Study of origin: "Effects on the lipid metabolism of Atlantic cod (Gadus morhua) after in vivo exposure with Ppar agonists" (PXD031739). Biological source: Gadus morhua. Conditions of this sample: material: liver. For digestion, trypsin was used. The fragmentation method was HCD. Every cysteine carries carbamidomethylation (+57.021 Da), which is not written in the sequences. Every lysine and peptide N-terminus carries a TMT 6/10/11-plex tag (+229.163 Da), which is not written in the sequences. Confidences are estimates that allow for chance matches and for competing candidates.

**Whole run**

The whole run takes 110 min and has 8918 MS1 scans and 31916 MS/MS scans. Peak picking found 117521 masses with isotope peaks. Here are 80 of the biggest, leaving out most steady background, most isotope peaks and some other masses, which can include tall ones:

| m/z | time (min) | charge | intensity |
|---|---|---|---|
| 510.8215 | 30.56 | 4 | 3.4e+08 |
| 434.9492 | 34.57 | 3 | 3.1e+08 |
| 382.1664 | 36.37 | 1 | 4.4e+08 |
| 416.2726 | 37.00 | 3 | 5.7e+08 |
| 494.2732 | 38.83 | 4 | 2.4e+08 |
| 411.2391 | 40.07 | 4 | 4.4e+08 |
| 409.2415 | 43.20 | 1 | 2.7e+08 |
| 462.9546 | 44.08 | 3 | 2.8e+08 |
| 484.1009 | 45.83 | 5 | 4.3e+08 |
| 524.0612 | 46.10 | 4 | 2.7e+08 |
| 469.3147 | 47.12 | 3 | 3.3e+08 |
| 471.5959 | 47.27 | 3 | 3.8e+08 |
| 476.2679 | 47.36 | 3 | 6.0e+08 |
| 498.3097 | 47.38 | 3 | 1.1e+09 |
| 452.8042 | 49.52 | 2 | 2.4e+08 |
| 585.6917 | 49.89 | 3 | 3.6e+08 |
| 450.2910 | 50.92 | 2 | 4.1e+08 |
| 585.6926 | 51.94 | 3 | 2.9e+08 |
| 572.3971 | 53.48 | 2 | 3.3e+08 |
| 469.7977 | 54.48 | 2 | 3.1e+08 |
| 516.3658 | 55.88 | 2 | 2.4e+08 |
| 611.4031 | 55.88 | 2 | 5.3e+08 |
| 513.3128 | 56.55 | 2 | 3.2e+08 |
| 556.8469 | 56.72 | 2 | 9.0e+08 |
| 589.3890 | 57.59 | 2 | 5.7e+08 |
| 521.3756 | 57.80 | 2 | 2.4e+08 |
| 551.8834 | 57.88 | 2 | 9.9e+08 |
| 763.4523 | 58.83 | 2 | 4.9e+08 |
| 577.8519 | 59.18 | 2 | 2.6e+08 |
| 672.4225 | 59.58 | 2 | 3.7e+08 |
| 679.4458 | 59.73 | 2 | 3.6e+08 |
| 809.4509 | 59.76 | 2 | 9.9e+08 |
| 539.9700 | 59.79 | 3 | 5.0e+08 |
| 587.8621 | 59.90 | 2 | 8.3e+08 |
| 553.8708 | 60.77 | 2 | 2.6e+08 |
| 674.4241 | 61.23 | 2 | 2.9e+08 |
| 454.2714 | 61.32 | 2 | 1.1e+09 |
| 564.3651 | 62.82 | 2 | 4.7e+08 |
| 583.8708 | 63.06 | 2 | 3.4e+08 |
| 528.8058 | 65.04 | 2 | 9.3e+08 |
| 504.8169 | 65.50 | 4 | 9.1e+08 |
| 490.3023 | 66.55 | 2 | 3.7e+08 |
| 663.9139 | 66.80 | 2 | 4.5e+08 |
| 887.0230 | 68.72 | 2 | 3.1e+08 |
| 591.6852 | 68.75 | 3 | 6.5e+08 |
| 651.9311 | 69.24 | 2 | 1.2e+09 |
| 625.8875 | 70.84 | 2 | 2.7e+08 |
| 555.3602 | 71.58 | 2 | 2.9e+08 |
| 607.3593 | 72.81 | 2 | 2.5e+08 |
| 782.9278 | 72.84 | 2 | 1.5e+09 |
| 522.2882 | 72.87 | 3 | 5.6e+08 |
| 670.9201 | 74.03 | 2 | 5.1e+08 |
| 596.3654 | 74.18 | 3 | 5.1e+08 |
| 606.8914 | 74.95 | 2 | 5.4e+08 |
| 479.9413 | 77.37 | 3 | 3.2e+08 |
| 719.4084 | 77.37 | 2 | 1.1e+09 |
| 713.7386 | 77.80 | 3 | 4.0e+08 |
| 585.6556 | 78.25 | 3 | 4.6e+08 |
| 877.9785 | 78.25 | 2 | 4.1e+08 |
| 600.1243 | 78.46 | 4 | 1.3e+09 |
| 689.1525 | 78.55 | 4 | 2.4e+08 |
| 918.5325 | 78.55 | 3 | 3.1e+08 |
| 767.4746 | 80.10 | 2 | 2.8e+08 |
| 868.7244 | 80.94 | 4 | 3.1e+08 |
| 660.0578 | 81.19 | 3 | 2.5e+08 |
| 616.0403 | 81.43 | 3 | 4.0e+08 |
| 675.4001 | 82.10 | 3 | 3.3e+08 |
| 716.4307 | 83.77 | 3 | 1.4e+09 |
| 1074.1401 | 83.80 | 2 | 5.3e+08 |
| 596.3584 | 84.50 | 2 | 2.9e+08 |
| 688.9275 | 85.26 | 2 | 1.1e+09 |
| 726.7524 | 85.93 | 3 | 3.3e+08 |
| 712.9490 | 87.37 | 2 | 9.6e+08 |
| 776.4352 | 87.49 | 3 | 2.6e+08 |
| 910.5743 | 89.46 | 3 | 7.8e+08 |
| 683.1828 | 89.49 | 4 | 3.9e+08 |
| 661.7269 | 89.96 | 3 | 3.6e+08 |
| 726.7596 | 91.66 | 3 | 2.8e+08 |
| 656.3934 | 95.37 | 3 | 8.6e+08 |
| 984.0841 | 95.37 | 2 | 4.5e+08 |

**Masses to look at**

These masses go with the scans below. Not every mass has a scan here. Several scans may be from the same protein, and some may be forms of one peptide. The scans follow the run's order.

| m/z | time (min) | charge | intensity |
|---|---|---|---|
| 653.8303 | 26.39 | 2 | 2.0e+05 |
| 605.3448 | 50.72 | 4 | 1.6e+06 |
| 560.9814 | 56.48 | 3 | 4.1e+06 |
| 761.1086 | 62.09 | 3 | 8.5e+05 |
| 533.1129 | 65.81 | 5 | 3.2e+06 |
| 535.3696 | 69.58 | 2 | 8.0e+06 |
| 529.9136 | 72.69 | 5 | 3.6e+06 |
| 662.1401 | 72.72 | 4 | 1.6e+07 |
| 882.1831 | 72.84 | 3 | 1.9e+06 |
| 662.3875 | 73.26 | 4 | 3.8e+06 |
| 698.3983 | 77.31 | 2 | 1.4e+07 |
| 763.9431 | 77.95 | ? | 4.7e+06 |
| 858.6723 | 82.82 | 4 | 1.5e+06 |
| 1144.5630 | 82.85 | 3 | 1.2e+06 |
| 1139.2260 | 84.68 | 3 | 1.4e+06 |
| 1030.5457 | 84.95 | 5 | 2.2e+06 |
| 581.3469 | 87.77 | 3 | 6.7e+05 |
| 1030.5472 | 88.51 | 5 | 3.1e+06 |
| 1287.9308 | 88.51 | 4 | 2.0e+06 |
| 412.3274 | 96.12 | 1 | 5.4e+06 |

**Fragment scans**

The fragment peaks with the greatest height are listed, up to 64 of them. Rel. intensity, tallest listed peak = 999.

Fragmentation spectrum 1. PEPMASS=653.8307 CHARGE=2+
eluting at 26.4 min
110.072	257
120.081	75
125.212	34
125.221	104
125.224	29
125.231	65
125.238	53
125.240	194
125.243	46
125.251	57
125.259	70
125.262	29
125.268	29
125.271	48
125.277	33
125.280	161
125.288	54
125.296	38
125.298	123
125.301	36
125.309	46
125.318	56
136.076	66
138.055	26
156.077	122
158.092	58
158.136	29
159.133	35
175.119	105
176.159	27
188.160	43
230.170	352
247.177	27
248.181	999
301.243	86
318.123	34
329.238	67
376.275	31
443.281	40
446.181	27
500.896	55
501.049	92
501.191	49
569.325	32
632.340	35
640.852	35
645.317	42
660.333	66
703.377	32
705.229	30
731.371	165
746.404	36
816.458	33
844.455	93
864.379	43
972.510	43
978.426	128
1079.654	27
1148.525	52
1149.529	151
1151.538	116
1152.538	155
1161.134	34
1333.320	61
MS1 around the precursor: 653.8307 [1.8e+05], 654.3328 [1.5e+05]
Ranking:
  VNGCAIQCR (secure, 99%)
Protein: Pyruvate carboxylase (pc, A0A8C5FNX4)
Ions assigned:
158.092: y(1)-NH3
175.119: y(1)
230.170: cleaved tag
301.243: a(1)
318.123: y(2)-NH3
329.238: b(1)
443.281: b(2)
446.181: y(3)-NH3
632.340: a(4)
645.317: prec-NH3^2
660.333: b(4)
703.377: a(5)
731.371: b(5)
816.458: a(6)
844.455: b(6)
864.379: y(7)
972.510: b(7)
978.426: y(8)

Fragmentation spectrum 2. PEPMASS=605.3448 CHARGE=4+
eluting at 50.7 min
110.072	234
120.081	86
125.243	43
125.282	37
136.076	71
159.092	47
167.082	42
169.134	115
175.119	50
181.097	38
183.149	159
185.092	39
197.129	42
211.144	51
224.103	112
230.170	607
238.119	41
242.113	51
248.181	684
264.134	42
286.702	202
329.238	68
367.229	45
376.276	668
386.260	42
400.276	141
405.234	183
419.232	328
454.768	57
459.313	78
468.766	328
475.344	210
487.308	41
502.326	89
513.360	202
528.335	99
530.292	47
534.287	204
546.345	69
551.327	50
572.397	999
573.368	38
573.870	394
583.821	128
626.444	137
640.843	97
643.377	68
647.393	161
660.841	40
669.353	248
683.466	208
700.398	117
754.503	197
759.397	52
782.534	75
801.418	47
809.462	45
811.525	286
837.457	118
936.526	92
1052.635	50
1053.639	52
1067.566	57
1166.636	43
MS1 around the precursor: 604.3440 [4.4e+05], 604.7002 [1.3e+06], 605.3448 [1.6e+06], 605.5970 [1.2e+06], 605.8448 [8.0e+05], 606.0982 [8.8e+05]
Ranking:
  HYLGHVMVNGPTTPLPVK (probable, 90%)
Protein: Pyruvate carboxylase (pc, A0A8C5FNX4)
Ions assigned:
110.072: imm H
136.076: imm Y
169.134: int. PV-CO
183.149: int. PL-CO
197.129: int. PV
211.144: int. PL
230.170: cleaved tag
286.702: y(3)^2
367.229: b(1)
376.276: y(1)
419.232: b(5)^2
468.766: b(6)^2
475.344: y(2)
530.292: b(2)
534.287: b(7)^2
572.397: y(3)
583.821: b(8)^2
640.843: b(9)^2
643.377: b(3)
660.841: b(10)-NH3^2
669.353: b(10)^2
700.398: b(4)
759.397: b(12)-H2O^2
782.534: y(5)
809.462: a(5)
837.457: b(5)
936.526: b(6)
1067.566: b(7)
1166.636: b(8)

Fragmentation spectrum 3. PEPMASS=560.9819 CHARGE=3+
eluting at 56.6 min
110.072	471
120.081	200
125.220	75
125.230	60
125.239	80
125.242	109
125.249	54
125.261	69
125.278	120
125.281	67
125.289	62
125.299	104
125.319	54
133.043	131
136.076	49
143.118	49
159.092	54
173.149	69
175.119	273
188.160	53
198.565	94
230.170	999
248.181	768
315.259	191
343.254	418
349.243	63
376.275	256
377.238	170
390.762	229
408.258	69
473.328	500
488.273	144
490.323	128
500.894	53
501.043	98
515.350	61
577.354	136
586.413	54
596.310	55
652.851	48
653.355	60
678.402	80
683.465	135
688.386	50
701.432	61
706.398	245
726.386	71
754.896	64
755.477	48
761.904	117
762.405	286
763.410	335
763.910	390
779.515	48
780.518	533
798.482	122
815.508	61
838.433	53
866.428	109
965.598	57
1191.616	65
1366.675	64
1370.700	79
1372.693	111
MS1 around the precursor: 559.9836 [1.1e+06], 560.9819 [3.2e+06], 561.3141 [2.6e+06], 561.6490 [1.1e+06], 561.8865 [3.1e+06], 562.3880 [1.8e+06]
Ranking:
  FLSECPWKR (secure, 99%)
Protein: Pyruvate carboxylase (pc, A0A8C5FNX4)
Ions assigned:
120.081: imm F
133.043: imm C(cam)
159.092: imm W
175.119: y(1)
230.170: cleaved tag
349.243: a(1)
377.238: b(1)
408.258: y(4)^2
488.273: y(5)^2
490.323: b(2)
515.350: y(2)-NH3
577.354: b(3)
596.310: y(7)^2
652.851: y(8)^2
653.355: y(8)^2 iso1
678.402: a(4)
688.386: b(4)-H2O
701.432: y(3)-NH3
706.398: b(4)
798.482: y(4)-NH3
815.508: y(4)
838.433: a(5)
866.428: b(5)
1191.616: y(7)

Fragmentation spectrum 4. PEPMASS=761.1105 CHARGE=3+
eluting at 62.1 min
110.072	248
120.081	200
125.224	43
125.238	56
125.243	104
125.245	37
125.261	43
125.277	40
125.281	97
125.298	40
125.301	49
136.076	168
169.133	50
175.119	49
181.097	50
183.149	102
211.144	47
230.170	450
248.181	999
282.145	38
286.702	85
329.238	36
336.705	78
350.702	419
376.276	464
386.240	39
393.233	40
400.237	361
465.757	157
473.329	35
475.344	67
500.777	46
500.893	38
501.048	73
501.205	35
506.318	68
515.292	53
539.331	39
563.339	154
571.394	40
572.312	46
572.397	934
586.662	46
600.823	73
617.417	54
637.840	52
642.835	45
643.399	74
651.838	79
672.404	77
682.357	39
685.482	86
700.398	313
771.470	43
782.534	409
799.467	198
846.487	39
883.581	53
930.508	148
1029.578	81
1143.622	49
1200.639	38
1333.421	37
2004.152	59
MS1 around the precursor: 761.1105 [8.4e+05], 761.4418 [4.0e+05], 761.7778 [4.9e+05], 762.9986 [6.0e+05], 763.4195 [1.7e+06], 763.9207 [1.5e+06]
Against scan 2, the neutral mass is about 137.04 Da lighter. Shared peaks include that scan's y(1), y(2), y(3), y(3)^2 and y(5). Shifted by that mass, divided by the ion's charge: scan 2's b(5)^2 to 350.702 (b(4)^2 here), b(6) to 799.467 (b(5) here), b(6)^2 to 400.237 (b(5)^2 here), b(7) to 930.508 (b(6) here), b(7)^2 to 465.757 (b(6)^2 here).
Ranking:
  YLGHVMVNGPTTPLPVK (secure, 99%)
Protein: Pyruvate carboxylase (pc, A0A8C5FNX4)
Ions assigned:
110.072: imm H
136.076: imm Y
183.149: int. PL-CO
211.144: int. PL
230.170: cleaved tag
286.702: y(3)^2
350.702: b(4)^2
376.276: y(1)
393.233: b(1)
400.237: b(5)^2
465.757: b(6)^2
475.344: y(2)
506.318: b(2)
515.292: b(7)^2
563.339: b(3)
572.312: b(8)^2
572.397: y(3)
600.823: b(9)^2
672.404: a(4)
685.482: y(4)
700.398: b(4)
771.470: a(5)
782.534: y(5)
799.467: b(5)
883.581: y(6)
930.508: b(6)
1029.578: b(7)
1143.622: b(8)
1200.639: b(9)

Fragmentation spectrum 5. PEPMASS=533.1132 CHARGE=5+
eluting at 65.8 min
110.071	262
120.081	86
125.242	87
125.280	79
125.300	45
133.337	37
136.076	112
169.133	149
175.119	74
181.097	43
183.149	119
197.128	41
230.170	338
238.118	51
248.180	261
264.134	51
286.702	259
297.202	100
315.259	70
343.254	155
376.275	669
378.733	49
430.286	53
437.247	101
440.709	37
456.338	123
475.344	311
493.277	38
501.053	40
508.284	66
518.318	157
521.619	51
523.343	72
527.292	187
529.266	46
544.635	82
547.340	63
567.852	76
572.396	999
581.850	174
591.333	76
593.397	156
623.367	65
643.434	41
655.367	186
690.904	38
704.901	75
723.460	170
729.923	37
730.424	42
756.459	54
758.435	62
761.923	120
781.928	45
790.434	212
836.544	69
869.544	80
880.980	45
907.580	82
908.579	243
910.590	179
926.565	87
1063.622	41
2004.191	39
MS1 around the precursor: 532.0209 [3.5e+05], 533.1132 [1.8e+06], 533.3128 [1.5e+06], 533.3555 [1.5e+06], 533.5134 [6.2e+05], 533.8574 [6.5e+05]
Ranking:
  LLHYLGHVM[Oxidation]VNGPTTPLPVK picked at isotope +1 (secure, 99%)
Protein: Pyruvate carboxylase (pc, A0A8C5FNX4)
Ions assigned:
110.071: imm H
136.076: imm Y
169.133: int. PV-CO
197.128: int. PV
230.170: cleaved tag
286.702: y(3)^2
297.202: b(3)^2
315.259: a(1)
343.254: b(1)
376.275: y(1)
378.733: b(4)^2
437.247: b(9)^3
456.338: b(2)
475.344: y(2)
508.284: b(11)^3
527.292: b(12)^3
572.396: y(3)
581.850: b(8)^2
593.397: b(3)
655.367: b(9)^2
704.901: b(10)^2
756.459: b(4)
761.923: b(11)^2
790.434: b(12)^2
869.544: b(5)
926.565: b(6)
1063.622: b(7)

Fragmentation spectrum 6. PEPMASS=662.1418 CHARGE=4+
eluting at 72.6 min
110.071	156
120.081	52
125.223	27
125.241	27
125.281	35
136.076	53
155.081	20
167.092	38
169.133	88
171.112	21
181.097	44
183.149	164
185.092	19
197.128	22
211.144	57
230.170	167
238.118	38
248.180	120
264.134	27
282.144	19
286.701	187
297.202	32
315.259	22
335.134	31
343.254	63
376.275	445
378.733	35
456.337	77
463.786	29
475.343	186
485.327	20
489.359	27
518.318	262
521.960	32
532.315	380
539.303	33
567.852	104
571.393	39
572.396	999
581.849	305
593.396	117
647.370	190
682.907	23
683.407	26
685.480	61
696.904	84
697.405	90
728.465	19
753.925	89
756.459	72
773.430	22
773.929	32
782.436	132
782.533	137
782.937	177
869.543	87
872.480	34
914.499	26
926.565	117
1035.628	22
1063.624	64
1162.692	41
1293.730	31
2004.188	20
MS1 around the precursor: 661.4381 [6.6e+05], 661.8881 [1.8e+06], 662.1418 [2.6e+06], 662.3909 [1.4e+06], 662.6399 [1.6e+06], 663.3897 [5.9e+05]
Ranking:
  LLHYLGHVMVNGPTTPLPVK picked at isotope +1 (secure, 99%)
Protein: Pyruvate carboxylase (pc, A0A8C5FNX4)
Ions assigned:
110.071: imm H
136.076: imm Y
155.081: int. GP
169.133: int. PV-CO
171.112: int. LG
183.149: int. PL-CO
197.128: int. PV
211.144: int. PL
230.170: cleaved tag
286.701: y(3)^2
297.202: b(3)^2
315.259: a(1)
343.254: b(1)
376.275: y(1)
378.733: b(4)^2
456.337: b(2)
463.786: b(6)^2
475.343: y(2)
521.960: b(12)^3
532.315: b(7)^2
572.396: y(3)
581.849: b(8)^2
593.396: b(3)
647.370: b(9)^2
685.480: y(4)
696.904: b(10)^2
697.405: b(10)^2 iso1
728.465: a(4)
753.925: b(11)^2
756.459: b(4)
773.430: b(12)-H2O^2
773.929: b(12)-NH3^2
782.436: b(12)^2
782.533: y(5)
782.937: b(12)^2 iso1
869.543: b(5)
872.480: b(14)-H2O^2
926.565: b(6)
1035.628: a(7)
1063.624: b(7)
1162.692: b(8)
1293.730: b(9)

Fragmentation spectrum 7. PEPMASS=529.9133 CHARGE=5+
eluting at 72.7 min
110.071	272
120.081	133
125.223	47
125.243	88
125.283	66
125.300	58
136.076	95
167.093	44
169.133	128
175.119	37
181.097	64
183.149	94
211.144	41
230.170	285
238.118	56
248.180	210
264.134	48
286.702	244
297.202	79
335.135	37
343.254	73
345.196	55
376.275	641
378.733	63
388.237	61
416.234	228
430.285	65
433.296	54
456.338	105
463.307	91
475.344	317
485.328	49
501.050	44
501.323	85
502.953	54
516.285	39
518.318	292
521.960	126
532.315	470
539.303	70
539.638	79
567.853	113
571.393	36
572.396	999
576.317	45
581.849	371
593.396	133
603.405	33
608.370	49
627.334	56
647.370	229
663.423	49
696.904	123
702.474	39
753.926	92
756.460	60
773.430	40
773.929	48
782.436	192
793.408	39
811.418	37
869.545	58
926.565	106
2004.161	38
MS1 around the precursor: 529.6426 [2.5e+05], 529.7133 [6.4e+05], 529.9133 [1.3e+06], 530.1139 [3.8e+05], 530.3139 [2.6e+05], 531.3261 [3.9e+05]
Ranking:
  LLHYLGHVMVNGPTTPLPVK picked at isotope +1 (secure, 99%)
Protein: Pyruvate carboxylase (pc, A0A8C5FNX4)
Ions assigned:
110.071: imm H
136.076: imm Y
183.149: int. PL-CO
211.144: int. PL
230.170: cleaved tag
286.702: y(3)^2
297.202: b(3)^2
343.254: b(1)
376.275: y(1)
378.733: b(4)^2
388.237: b(8)^3
456.338: b(2)
475.344: y(2)
502.953: b(11)^3
521.960: b(12)^3
532.315: b(7)^2
572.396: y(3)
581.849: b(8)^2
593.396: b(3)
647.370: b(9)^2
696.904: b(10)^2
753.926: b(11)^2
756.460: b(4)
773.430: b(12)-H2O^2
773.929: b(12)-NH3^2
782.436: b(12)^2
869.545: b(5)
926.565: b(6)

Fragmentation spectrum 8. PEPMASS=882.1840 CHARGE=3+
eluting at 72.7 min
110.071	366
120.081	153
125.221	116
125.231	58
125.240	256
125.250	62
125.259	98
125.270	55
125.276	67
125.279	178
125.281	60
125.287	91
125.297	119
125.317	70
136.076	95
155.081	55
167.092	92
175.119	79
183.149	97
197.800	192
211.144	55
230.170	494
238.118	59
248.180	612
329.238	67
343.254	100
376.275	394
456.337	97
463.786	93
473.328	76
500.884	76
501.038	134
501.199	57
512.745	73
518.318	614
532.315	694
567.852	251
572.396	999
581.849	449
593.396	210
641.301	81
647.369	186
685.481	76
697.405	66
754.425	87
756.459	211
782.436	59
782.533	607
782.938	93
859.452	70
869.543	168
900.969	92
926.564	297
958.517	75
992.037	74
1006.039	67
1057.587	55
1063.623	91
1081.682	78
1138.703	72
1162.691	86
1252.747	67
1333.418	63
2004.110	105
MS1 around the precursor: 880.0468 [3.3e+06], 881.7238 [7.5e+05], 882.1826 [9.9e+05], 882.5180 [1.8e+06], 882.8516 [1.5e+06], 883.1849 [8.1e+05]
Against scan 2, the neutral mass is about 226.18 Da heavier. The peaks in common include that scan's y(1), y(3) and y(5). Shifted by that mass: that scan's b(1) to 593.396 (b(3) here), b(2) to 756.459 (b(4) here), b(3) to 869.543 (b(5) here), b(4) to 926.564 (b(6) here), b(5) to 1063.623 (b(7) here).
Ranking:
  LLHYLGHVMVNGPTTPLPVK (secure, 99%)
Protein: Pyruvate carboxylase (pc, A0A8C5FNX4)
Ions assigned:
110.071: imm H
136.076: imm Y
155.081: int. GP
183.149: int. PL-CO
211.144: int. PL
230.170: cleaved tag
343.254: b(1)
376.275: y(1)
456.337: b(2)
463.786: b(6)^2
532.315: b(7)^2
572.396: y(3)
581.849: b(8)^2
593.396: b(3)
647.369: b(9)^2
685.481: y(4)
756.459: b(4)
782.436: b(12)^2
782.533: y(5)
782.938: b(12)^2 iso1
869.543: b(5)
926.564: b(6)
1063.623: b(7)
1081.682: y(8)
1138.703: y(9)
1162.691: b(8)
1252.747: y(10)

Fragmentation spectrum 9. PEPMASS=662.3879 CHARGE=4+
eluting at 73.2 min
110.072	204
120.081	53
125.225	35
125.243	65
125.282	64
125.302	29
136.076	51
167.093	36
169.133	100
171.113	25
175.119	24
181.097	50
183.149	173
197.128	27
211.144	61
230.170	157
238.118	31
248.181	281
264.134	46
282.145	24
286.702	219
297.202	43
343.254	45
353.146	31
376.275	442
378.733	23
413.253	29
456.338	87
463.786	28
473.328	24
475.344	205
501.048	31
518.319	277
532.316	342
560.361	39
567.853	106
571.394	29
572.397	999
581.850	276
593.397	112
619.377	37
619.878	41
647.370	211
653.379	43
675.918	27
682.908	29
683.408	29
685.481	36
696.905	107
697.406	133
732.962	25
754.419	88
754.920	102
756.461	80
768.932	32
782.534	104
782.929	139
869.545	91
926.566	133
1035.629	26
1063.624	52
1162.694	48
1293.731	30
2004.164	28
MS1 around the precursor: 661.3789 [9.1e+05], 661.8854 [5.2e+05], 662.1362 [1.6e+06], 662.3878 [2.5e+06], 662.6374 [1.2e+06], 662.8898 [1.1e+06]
Ranking:
  LLHYLGHVMVN[Deamidated]GPTTPLPVK picked at isotope +1 (probable, 90%)
Protein: Pyruvate carboxylase (pc, A0A8C5FNX4)
Ions assigned:
110.072: imm H
136.076: imm Y
169.133: int. PV-CO
171.113: int. LG
183.149: int. PL-CO
197.128: int. PV
211.144: int. PL
230.170: cleaved tag
286.702: y(3)^2
297.202: b(3)^2
343.254: b(1)
376.275: y(1)
378.733: b(4)^2
456.338: b(2)
463.786: b(6)^2
475.344: y(2)
532.316: b(7)^2
572.397: y(3)
581.850: b(8)^2
593.397: b(3)
647.370: b(9)^2
685.481: y(4)
696.905: b(10)^2
697.406: b(10)^2 iso1
754.419: b(11)^2
754.920: b(11)^2 iso1
756.461: b(4)
782.534: y(5)
782.929: b(12)^2
869.545: b(5)
926.566: b(6)
1035.629: a(7)
1063.624: b(7)
1162.694: b(8)
1293.731: b(9)

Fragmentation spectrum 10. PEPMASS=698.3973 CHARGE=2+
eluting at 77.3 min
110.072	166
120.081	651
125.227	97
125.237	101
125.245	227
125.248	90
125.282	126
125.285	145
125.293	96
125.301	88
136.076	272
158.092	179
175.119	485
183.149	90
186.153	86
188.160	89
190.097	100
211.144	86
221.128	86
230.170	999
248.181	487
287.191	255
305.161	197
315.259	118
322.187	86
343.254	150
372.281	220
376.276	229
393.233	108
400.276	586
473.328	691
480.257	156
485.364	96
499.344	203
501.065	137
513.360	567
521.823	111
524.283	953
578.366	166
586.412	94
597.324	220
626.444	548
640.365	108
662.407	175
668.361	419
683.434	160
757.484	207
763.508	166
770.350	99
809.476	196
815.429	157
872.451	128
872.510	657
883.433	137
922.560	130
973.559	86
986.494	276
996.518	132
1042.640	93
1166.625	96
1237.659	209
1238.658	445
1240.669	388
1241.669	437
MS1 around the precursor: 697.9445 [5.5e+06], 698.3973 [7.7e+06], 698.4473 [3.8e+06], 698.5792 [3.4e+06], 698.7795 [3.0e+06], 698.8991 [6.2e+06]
Ranking:
  GLLLMDTTFR (secure, 99%)
Protein: Pyruvate carboxylase (pc, A0A8C5FNX4)
Ions assigned:
120.081: imm F
158.092: y(1)-NH3
175.119: y(1)
230.170: cleaved tag
287.191: b(1)
305.161: y(2)-NH3
322.187: y(2)
372.281: a(2)
400.276: b(2)
485.364: a(3)
513.360: b(3)
524.283: y(4)
626.444: b(4)
757.484: b(5)
770.350: y(6)
872.510: b(6)
883.433: y(7)
973.559: b(7)
996.518: y(8)

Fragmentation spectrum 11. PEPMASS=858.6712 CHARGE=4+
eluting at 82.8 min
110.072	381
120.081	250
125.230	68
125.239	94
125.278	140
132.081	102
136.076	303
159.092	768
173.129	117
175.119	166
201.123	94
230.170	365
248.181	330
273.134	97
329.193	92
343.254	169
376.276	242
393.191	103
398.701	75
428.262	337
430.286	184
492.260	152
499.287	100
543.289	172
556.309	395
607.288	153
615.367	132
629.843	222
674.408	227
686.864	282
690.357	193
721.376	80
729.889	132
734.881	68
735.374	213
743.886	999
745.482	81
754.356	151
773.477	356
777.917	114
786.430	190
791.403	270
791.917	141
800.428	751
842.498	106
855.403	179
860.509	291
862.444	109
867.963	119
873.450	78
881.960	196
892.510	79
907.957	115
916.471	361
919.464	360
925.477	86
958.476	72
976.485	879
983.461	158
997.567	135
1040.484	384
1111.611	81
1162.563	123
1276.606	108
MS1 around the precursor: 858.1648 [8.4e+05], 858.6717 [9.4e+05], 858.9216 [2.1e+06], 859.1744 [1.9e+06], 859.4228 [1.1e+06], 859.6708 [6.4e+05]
Ranking:
  ISPFVSHNFNNLYSLENWGGATFDVAM[Oxidation]R (secure, 99%)
Protein: Pyruvate carboxylase (pc, A0A8C5FNX4)
Ions assigned:
110.072: imm H
120.081: imm F
136.076: imm Y
159.092: imm W
173.129: int. SL-CO
175.119: y(1)
201.123: int. SL
230.170: cleaved tag
329.193: y(3)-CH4SO
343.254: b(1)
393.191: y(3)
428.262: y(4)-CH4SO
430.286: b(2)
492.260: y(4)
499.287: b(7)^2
543.289: y(5)-CH4SO
556.309: b(8)^2
607.288: y(5)
629.843: b(9)^2
674.408: b(4)
686.864: b(10)^2
690.357: y(6)-CH4SO
734.881: b(11)-H2O^2
735.374: b(11)-NH3^2
743.886: b(11)^2
745.482: a(5)
754.356: y(6)
773.477: b(5)
791.403: y(7)-CH4SO
791.917: b(12)-NH3^2
800.428: b(12)^2
842.498: b(6)-H2O
855.403: y(7)
860.509: b(6)
862.444: y(8)-CH4SO
873.450: b(13)-NH3^2
881.960: b(13)^2
916.471: b(14)-H2O^2
919.464: y(9)-CH4SO
925.477: b(14)^2
976.485: y(10)-CH4SO
983.461: y(9)
997.567: b(7)
1040.484: y(10)
1111.611: b(8)
1162.563: y(11)-CH4SO
1276.606: y(12)-CH4SO

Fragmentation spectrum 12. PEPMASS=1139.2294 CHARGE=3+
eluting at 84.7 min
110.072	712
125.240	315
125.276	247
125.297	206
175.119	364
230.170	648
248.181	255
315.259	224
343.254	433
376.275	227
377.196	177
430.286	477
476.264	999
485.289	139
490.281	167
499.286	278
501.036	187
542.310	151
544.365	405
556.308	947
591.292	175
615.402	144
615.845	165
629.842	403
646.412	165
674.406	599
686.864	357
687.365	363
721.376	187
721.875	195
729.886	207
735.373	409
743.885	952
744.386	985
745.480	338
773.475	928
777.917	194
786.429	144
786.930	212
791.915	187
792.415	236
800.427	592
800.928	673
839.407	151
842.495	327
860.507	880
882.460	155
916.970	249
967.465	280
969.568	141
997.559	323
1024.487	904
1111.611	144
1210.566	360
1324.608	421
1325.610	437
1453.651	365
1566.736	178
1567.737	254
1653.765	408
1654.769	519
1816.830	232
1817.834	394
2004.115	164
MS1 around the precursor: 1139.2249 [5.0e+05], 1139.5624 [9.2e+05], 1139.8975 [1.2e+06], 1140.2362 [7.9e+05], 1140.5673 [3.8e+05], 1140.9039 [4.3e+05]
Relative to scan 11, this peptide measures about 15.99 Da lighter. Shared peaks include that scan's b(7)^2, b(8), b(8)^2, b(9)^2, b(10)^2, b(11)^2, b(12)^2 and y(1). Moved by the same mass: that scan's y(3) to 377.196, y(4) to 476.264, y(5) to 591.292, y(7) to 839.407, y(9) to 967.465.
Ranking:
  ISPFVSHNFNNLYSLENWGGATFDVAMR (secure, 99%)
Protein: Pyruvate carboxylase (pc, A0A8C5FNX4)
Ions assigned:
110.072: imm H
175.119: y(1)
230.170: cleaved tag
315.259: a(1)
343.254: b(1)
377.196: y(3)
430.286: b(2)
476.264: y(4)
490.281: b(7)-H2O^2
499.286: b(7)^2
556.308: b(8)^2
591.292: y(5)
629.842: b(9)^2
646.412: a(4)
674.406: b(4)
686.864: b(10)^2
687.365: b(10)^2 iso1
735.373: b(11)-NH3^2
743.885: b(11)^2
744.386: b(11)^2 iso1
745.480: a(5)
773.475: b(5)
791.915: b(12)-NH3^2
792.415: b(12)-NH3^2 iso1
800.427: b(12)^2
800.928: b(12)^2 iso1
839.407: y(7)
842.495: b(6)-H2O
860.507: b(6)
967.465: y(9)
969.568: a(7)
997.559: b(7)
1024.487: y(10)
1111.611: b(8)
1210.566: y(11)
1324.608: y(12)
1325.610: y(12) iso1
1453.651: y(13)
1566.736: y(14)
1567.737: y(14) iso1
1653.765: y(15)
1654.769: y(15) iso1
1816.830: y(16)
1817.834: y(16) iso1

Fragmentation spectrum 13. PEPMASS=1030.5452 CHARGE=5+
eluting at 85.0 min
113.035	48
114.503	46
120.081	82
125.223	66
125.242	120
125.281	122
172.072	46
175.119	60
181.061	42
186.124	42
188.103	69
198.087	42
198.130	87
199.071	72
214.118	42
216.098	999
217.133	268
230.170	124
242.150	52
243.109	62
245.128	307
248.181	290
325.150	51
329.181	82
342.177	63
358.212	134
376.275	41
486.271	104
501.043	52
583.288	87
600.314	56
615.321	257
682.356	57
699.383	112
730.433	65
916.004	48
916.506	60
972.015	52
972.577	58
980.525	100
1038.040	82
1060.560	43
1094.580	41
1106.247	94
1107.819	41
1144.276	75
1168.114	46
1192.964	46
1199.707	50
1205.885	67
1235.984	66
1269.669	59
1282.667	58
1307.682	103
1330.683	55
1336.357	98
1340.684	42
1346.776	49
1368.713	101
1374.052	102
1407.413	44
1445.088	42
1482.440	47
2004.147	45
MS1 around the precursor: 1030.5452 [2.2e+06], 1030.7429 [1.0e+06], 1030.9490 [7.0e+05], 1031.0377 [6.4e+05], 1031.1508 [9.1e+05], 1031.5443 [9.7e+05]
Ranking:
  TNIPFLQNVLSNTQFLHATVDTQFIDENQELFNLKPTQNR picked at isotope +2 (uncertain, 40%)
  TN[Deamidated]IPFLQNVLSNTQFLHATVDTQFIDENQELFNLKPTQNR picked at isotope +1 (outside chance, 15%)
  TNIPFLQN[Deamidated]VLSNTQFLHATVDTQFIDENQELFNLKPTQNR picked at isotope +1 (outside chance, 15%)
  TNIPFLQNVLSN[Deamidated]TQFLHATVDTQFIDENQELFNLKPTQNR picked at isotope +1 (outside chance, 10%)
A deamidated peptide is hard to tell from a heavier isotope of the unmodified one.
Protein: Pyruvate carboxylase (pc, A0A8C5FNX4), if the peptide is right
Ions assigned for the leading candidate:
120.081: imm F
175.119: y(1)
230.170: cleaved tag
342.177: int. QNV
358.212: int. IPF
486.271: int. PFLQ
600.314: int. PFLQN
615.321: y(5)
699.383: int. PFLQNV
730.433: y(10)^2
916.004: y(13)^2
916.506: y(13)^2 iso1
972.015: y(14)-NH3^2
972.577: y(6)
980.525: y(14)^2
1038.040: y(15)^2
1094.580: y(16)^2
1168.114: y(17)^2
1199.707: y(8)
1282.667: y(19)^2
1330.683: y(32)^3
1346.776: y(9)
1368.713: y(33)^3

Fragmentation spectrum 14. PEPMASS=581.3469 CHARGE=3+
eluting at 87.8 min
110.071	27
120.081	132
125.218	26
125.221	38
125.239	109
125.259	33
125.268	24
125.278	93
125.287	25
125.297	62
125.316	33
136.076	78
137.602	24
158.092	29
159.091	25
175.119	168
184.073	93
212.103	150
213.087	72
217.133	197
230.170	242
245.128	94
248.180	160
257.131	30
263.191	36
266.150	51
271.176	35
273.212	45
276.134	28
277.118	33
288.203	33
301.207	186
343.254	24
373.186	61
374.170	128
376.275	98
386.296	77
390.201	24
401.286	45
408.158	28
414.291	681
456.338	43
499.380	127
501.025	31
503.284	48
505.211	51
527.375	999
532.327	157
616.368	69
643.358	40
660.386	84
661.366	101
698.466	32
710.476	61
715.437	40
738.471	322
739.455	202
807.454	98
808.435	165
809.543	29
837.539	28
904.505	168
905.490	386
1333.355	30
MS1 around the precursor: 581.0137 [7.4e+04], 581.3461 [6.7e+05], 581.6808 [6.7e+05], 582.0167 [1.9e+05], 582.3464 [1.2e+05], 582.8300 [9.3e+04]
Ranking:
  ALIPNVPFQ[Deamidated]MLLR (probable, 85%)
Protein: Pyruvate carboxylase (pc, A0A8C5FNX4)
Ions assigned:
120.081: imm F
158.092: y(1)-NH3
175.119: y(1)
212.103: int. PN
217.133: int. PF-CO
230.170: cleaved tag
245.128: int. PF
271.176: y(2)-NH3
273.212: a(1)
277.118: int. FQ[Deamidated]
288.203: y(2)
301.207: b(1)
374.170: int. PFQ[Deamidated]
386.296: a(2)
401.286: y(3)
408.158: int. FQ[Deamidated]M
414.291: b(2)
499.380: a(3)
505.211: int. PFQ[Deamidated]M
527.375: b(3)
532.327: y(4)
661.366: y(5)
710.476: a(5)
738.471: b(5)
808.435: y(6)
809.543: a(6)
837.539: b(6)
905.490: y(7)

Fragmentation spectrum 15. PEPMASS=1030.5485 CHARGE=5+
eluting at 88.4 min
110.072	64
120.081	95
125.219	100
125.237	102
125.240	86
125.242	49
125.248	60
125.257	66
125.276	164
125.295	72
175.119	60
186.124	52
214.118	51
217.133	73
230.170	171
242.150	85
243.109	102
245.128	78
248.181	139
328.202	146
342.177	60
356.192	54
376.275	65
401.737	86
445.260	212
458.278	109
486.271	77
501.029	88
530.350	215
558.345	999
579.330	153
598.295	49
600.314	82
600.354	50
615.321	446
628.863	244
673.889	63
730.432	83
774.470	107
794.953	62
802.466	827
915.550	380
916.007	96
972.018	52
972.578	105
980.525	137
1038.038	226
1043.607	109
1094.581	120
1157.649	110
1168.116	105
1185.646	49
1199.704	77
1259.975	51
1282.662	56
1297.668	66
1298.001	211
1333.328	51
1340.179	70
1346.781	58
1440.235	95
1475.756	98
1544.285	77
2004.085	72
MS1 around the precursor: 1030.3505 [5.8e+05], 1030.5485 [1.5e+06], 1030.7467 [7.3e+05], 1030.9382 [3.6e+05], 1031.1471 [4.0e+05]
Ranking:
  TNIPFLQNVLSNTQFLHATVDTQFIDENQELFNLKPTQNR picked at isotope +2 (probable, 90%)
  TNIPFLQNVLSN[Deamidated]TQFLHATVDTQFIDENQELFNLKPTQNR picked at isotope +1 (outside chance, 10%)
A deamidated peptide is hard to tell from a heavier isotope of the unmodified one.
Protein: Pyruvate carboxylase (pc, A0A8C5FNX4)
Ions assigned for the leading candidate:
110.072: imm H
120.081: imm F
175.119: y(1)
186.124: int. NV-CO
214.118: int. NV
217.133: int. PF-CO
230.170: cleaved tag
242.150: int. LQ
243.109: int. QN
245.128: int. PF
342.177: int. QNV
356.192: int. LQN
445.260: b(2)
486.271: int. PFLQ
530.350: a(3)
558.345: b(3)
598.295: y(5)-NH3
600.314: int. PFLQN
600.354: y(8)^2
615.321: y(5)
673.889: y(9)^2
730.432: y(10)^2
774.470: a(5)
794.953: y(11)^2
802.466: b(5)
915.550: b(6)
916.007: y(13)^2
972.018: y(14)-NH3^2
972.578: y(6)
980.525: y(14)^2
1038.038: y(15)^2
1043.607: b(7)
1094.581: y(16)^2
1157.649: b(8)
1168.116: y(17)^2
1199.704: y(8)
1259.975: y(30)^3
1282.662: y(19)^2
1297.668: y(31)^3
1298.001: y(31)^3 iso1
1340.179: y(20)^2
1346.781: y(9)
1440.235: y(22)^2
1475.756: y(23)^2
1544.285: y(24)^2

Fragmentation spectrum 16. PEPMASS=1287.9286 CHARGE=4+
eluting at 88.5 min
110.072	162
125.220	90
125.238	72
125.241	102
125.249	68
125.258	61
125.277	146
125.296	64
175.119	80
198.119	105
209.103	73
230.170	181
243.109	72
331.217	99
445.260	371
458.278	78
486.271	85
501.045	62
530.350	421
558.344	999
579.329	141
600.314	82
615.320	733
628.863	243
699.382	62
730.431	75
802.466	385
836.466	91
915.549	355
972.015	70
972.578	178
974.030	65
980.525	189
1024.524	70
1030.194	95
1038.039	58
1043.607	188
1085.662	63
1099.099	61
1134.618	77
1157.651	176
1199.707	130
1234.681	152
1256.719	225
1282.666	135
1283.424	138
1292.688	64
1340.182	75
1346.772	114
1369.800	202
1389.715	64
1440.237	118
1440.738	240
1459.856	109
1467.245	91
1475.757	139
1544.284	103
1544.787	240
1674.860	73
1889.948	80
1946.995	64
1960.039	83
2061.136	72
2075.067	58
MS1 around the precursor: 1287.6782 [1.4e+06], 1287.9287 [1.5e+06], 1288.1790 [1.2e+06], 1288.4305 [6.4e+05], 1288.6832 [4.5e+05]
Ranking:
  TNIPFLQNVLSNTQFLHATVDTQFIDENQELFNLKPTQNR picked at isotope +2 (probable, 95%)
Protein: Pyruvate carboxylase (pc, A0A8C5FNX4)
Ions assigned:
110.072: imm H
175.119: y(1)
209.103: int. HA
230.170: cleaved tag
243.109: int. QN
331.217: b(1)
445.260: b(2)
486.271: int. PFLQ
530.350: a(3)
558.344: b(3)
600.314: int. PFLQN
615.320: y(5)
699.382: int. PFLQNV
730.431: y(10)^2
802.466: b(5)
915.549: b(6)
972.015: y(14)-NH3^2
972.578: y(6)
980.525: y(14)^2
1038.039: y(15)^2
1043.607: b(7)
1085.662: y(7)
1099.099: b(17)^2
1134.618: b(18)^2
1157.651: b(8)
1199.707: y(8)
1234.681: b(20)^2
1256.719: b(9)
1282.666: y(19)^2
1340.182: y(20)^2
1346.772: y(9)
1369.800: b(10)
1389.715: y(21)^2
1440.237: y(22)^2
1440.738: y(22)^2 iso1
1459.856: y(10)
1467.245: y(23)-NH3^2
1475.757: y(23)^2
1544.284: y(24)^2
1544.787: y(24)^2 iso1
1960.039: y(14)
2075.067: y(15)

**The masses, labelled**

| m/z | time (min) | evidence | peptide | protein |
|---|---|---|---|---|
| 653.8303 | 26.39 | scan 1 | VNGCAIQCR | Pyruvate carboxylase (A0A8C5FNX4) |
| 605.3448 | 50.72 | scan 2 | HYLGHVMVNGPTTPLPVK | Pyruvate carboxylase (A0A8C5FNX4) |
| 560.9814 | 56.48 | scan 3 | FLSECPWKR | Pyruvate carboxylase (A0A8C5FNX4) |
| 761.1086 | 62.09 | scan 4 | YLGHVMVNGPTTPLPVK | Pyruvate carboxylase (A0A8C5FNX4) |
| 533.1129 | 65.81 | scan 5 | LLHYLGHVM[Oxidation]VNGPTTPLPVK picked at isotope +1 | Pyruvate carboxylase (A0A8C5FNX4) |
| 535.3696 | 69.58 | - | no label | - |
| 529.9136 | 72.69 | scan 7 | LLHYLGHVMVNGPTTPLPVK picked at isotope +1 | Pyruvate carboxylase (A0A8C5FNX4) |
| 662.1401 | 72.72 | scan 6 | LLHYLGHVMVNGPTTPLPVK picked at isotope +1 | Pyruvate carboxylase (A0A8C5FNX4) |
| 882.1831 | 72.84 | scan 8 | LLHYLGHVMVNGPTTPLPVK | Pyruvate carboxylase (A0A8C5FNX4) |
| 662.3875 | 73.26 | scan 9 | LLHYLGHVMVN[Deamidated]GPTTPLPVK picked at isotope +1 | Pyruvate carboxylase (A0A8C5FNX4) |
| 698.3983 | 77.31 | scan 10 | GLLLMDTTFR | Pyruvate carboxylase (A0A8C5FNX4) |
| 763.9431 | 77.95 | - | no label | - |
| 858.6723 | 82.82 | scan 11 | ISPFVSHNFNNLYSLENWGGATFDVAM[Oxidation]R | Pyruvate carboxylase (A0A8C5FNX4) |
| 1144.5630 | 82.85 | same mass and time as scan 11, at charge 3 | ISPFVSHNFNNLYSLENWGGATFDVAM[Oxidation]R | Pyruvate carboxylase (A0A8C5FNX4) |
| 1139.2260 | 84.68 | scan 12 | ISPFVSHNFNNLYSLENWGGATFDVAMR | Pyruvate carboxylase (A0A8C5FNX4) |
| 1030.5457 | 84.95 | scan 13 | TNIPFLQNVLSNTQFLHATVDTQFIDENQELFNLKPTQNR picked at isotope +2 (only a guess) | Pyruvate carboxylase (A0A8C5FNX4), if the peptide is right |
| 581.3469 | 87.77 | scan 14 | ALIPNVPFQ[Deamidated]MLLR | Pyruvate carboxylase (A0A8C5FNX4) |
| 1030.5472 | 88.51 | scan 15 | TNIPFLQNVLSNTQFLHATVDTQFIDENQELFNLKPTQNR picked at isotope +2 | Pyruvate carboxylase (A0A8C5FNX4) |
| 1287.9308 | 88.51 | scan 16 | TNIPFLQNVLSNTQFLHATVDTQFIDENQELFNLKPTQNR picked at isotope +2 | Pyruvate carboxylase (A0A8C5FNX4) |
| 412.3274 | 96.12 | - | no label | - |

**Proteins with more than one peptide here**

- Scans 1, 2, 3, 4, 5, 6, 7, 8, 9, 10, 11, 12, 14, 15 and 16: 9 peptides of Pyruvate carboxylase (pc, A0A8C5FNX4). These scans cover residues 414-422, 502-541, 545-564, 607-616, 635-671 and 677-689 of its 1225 residues. Scan 13 may belong here too.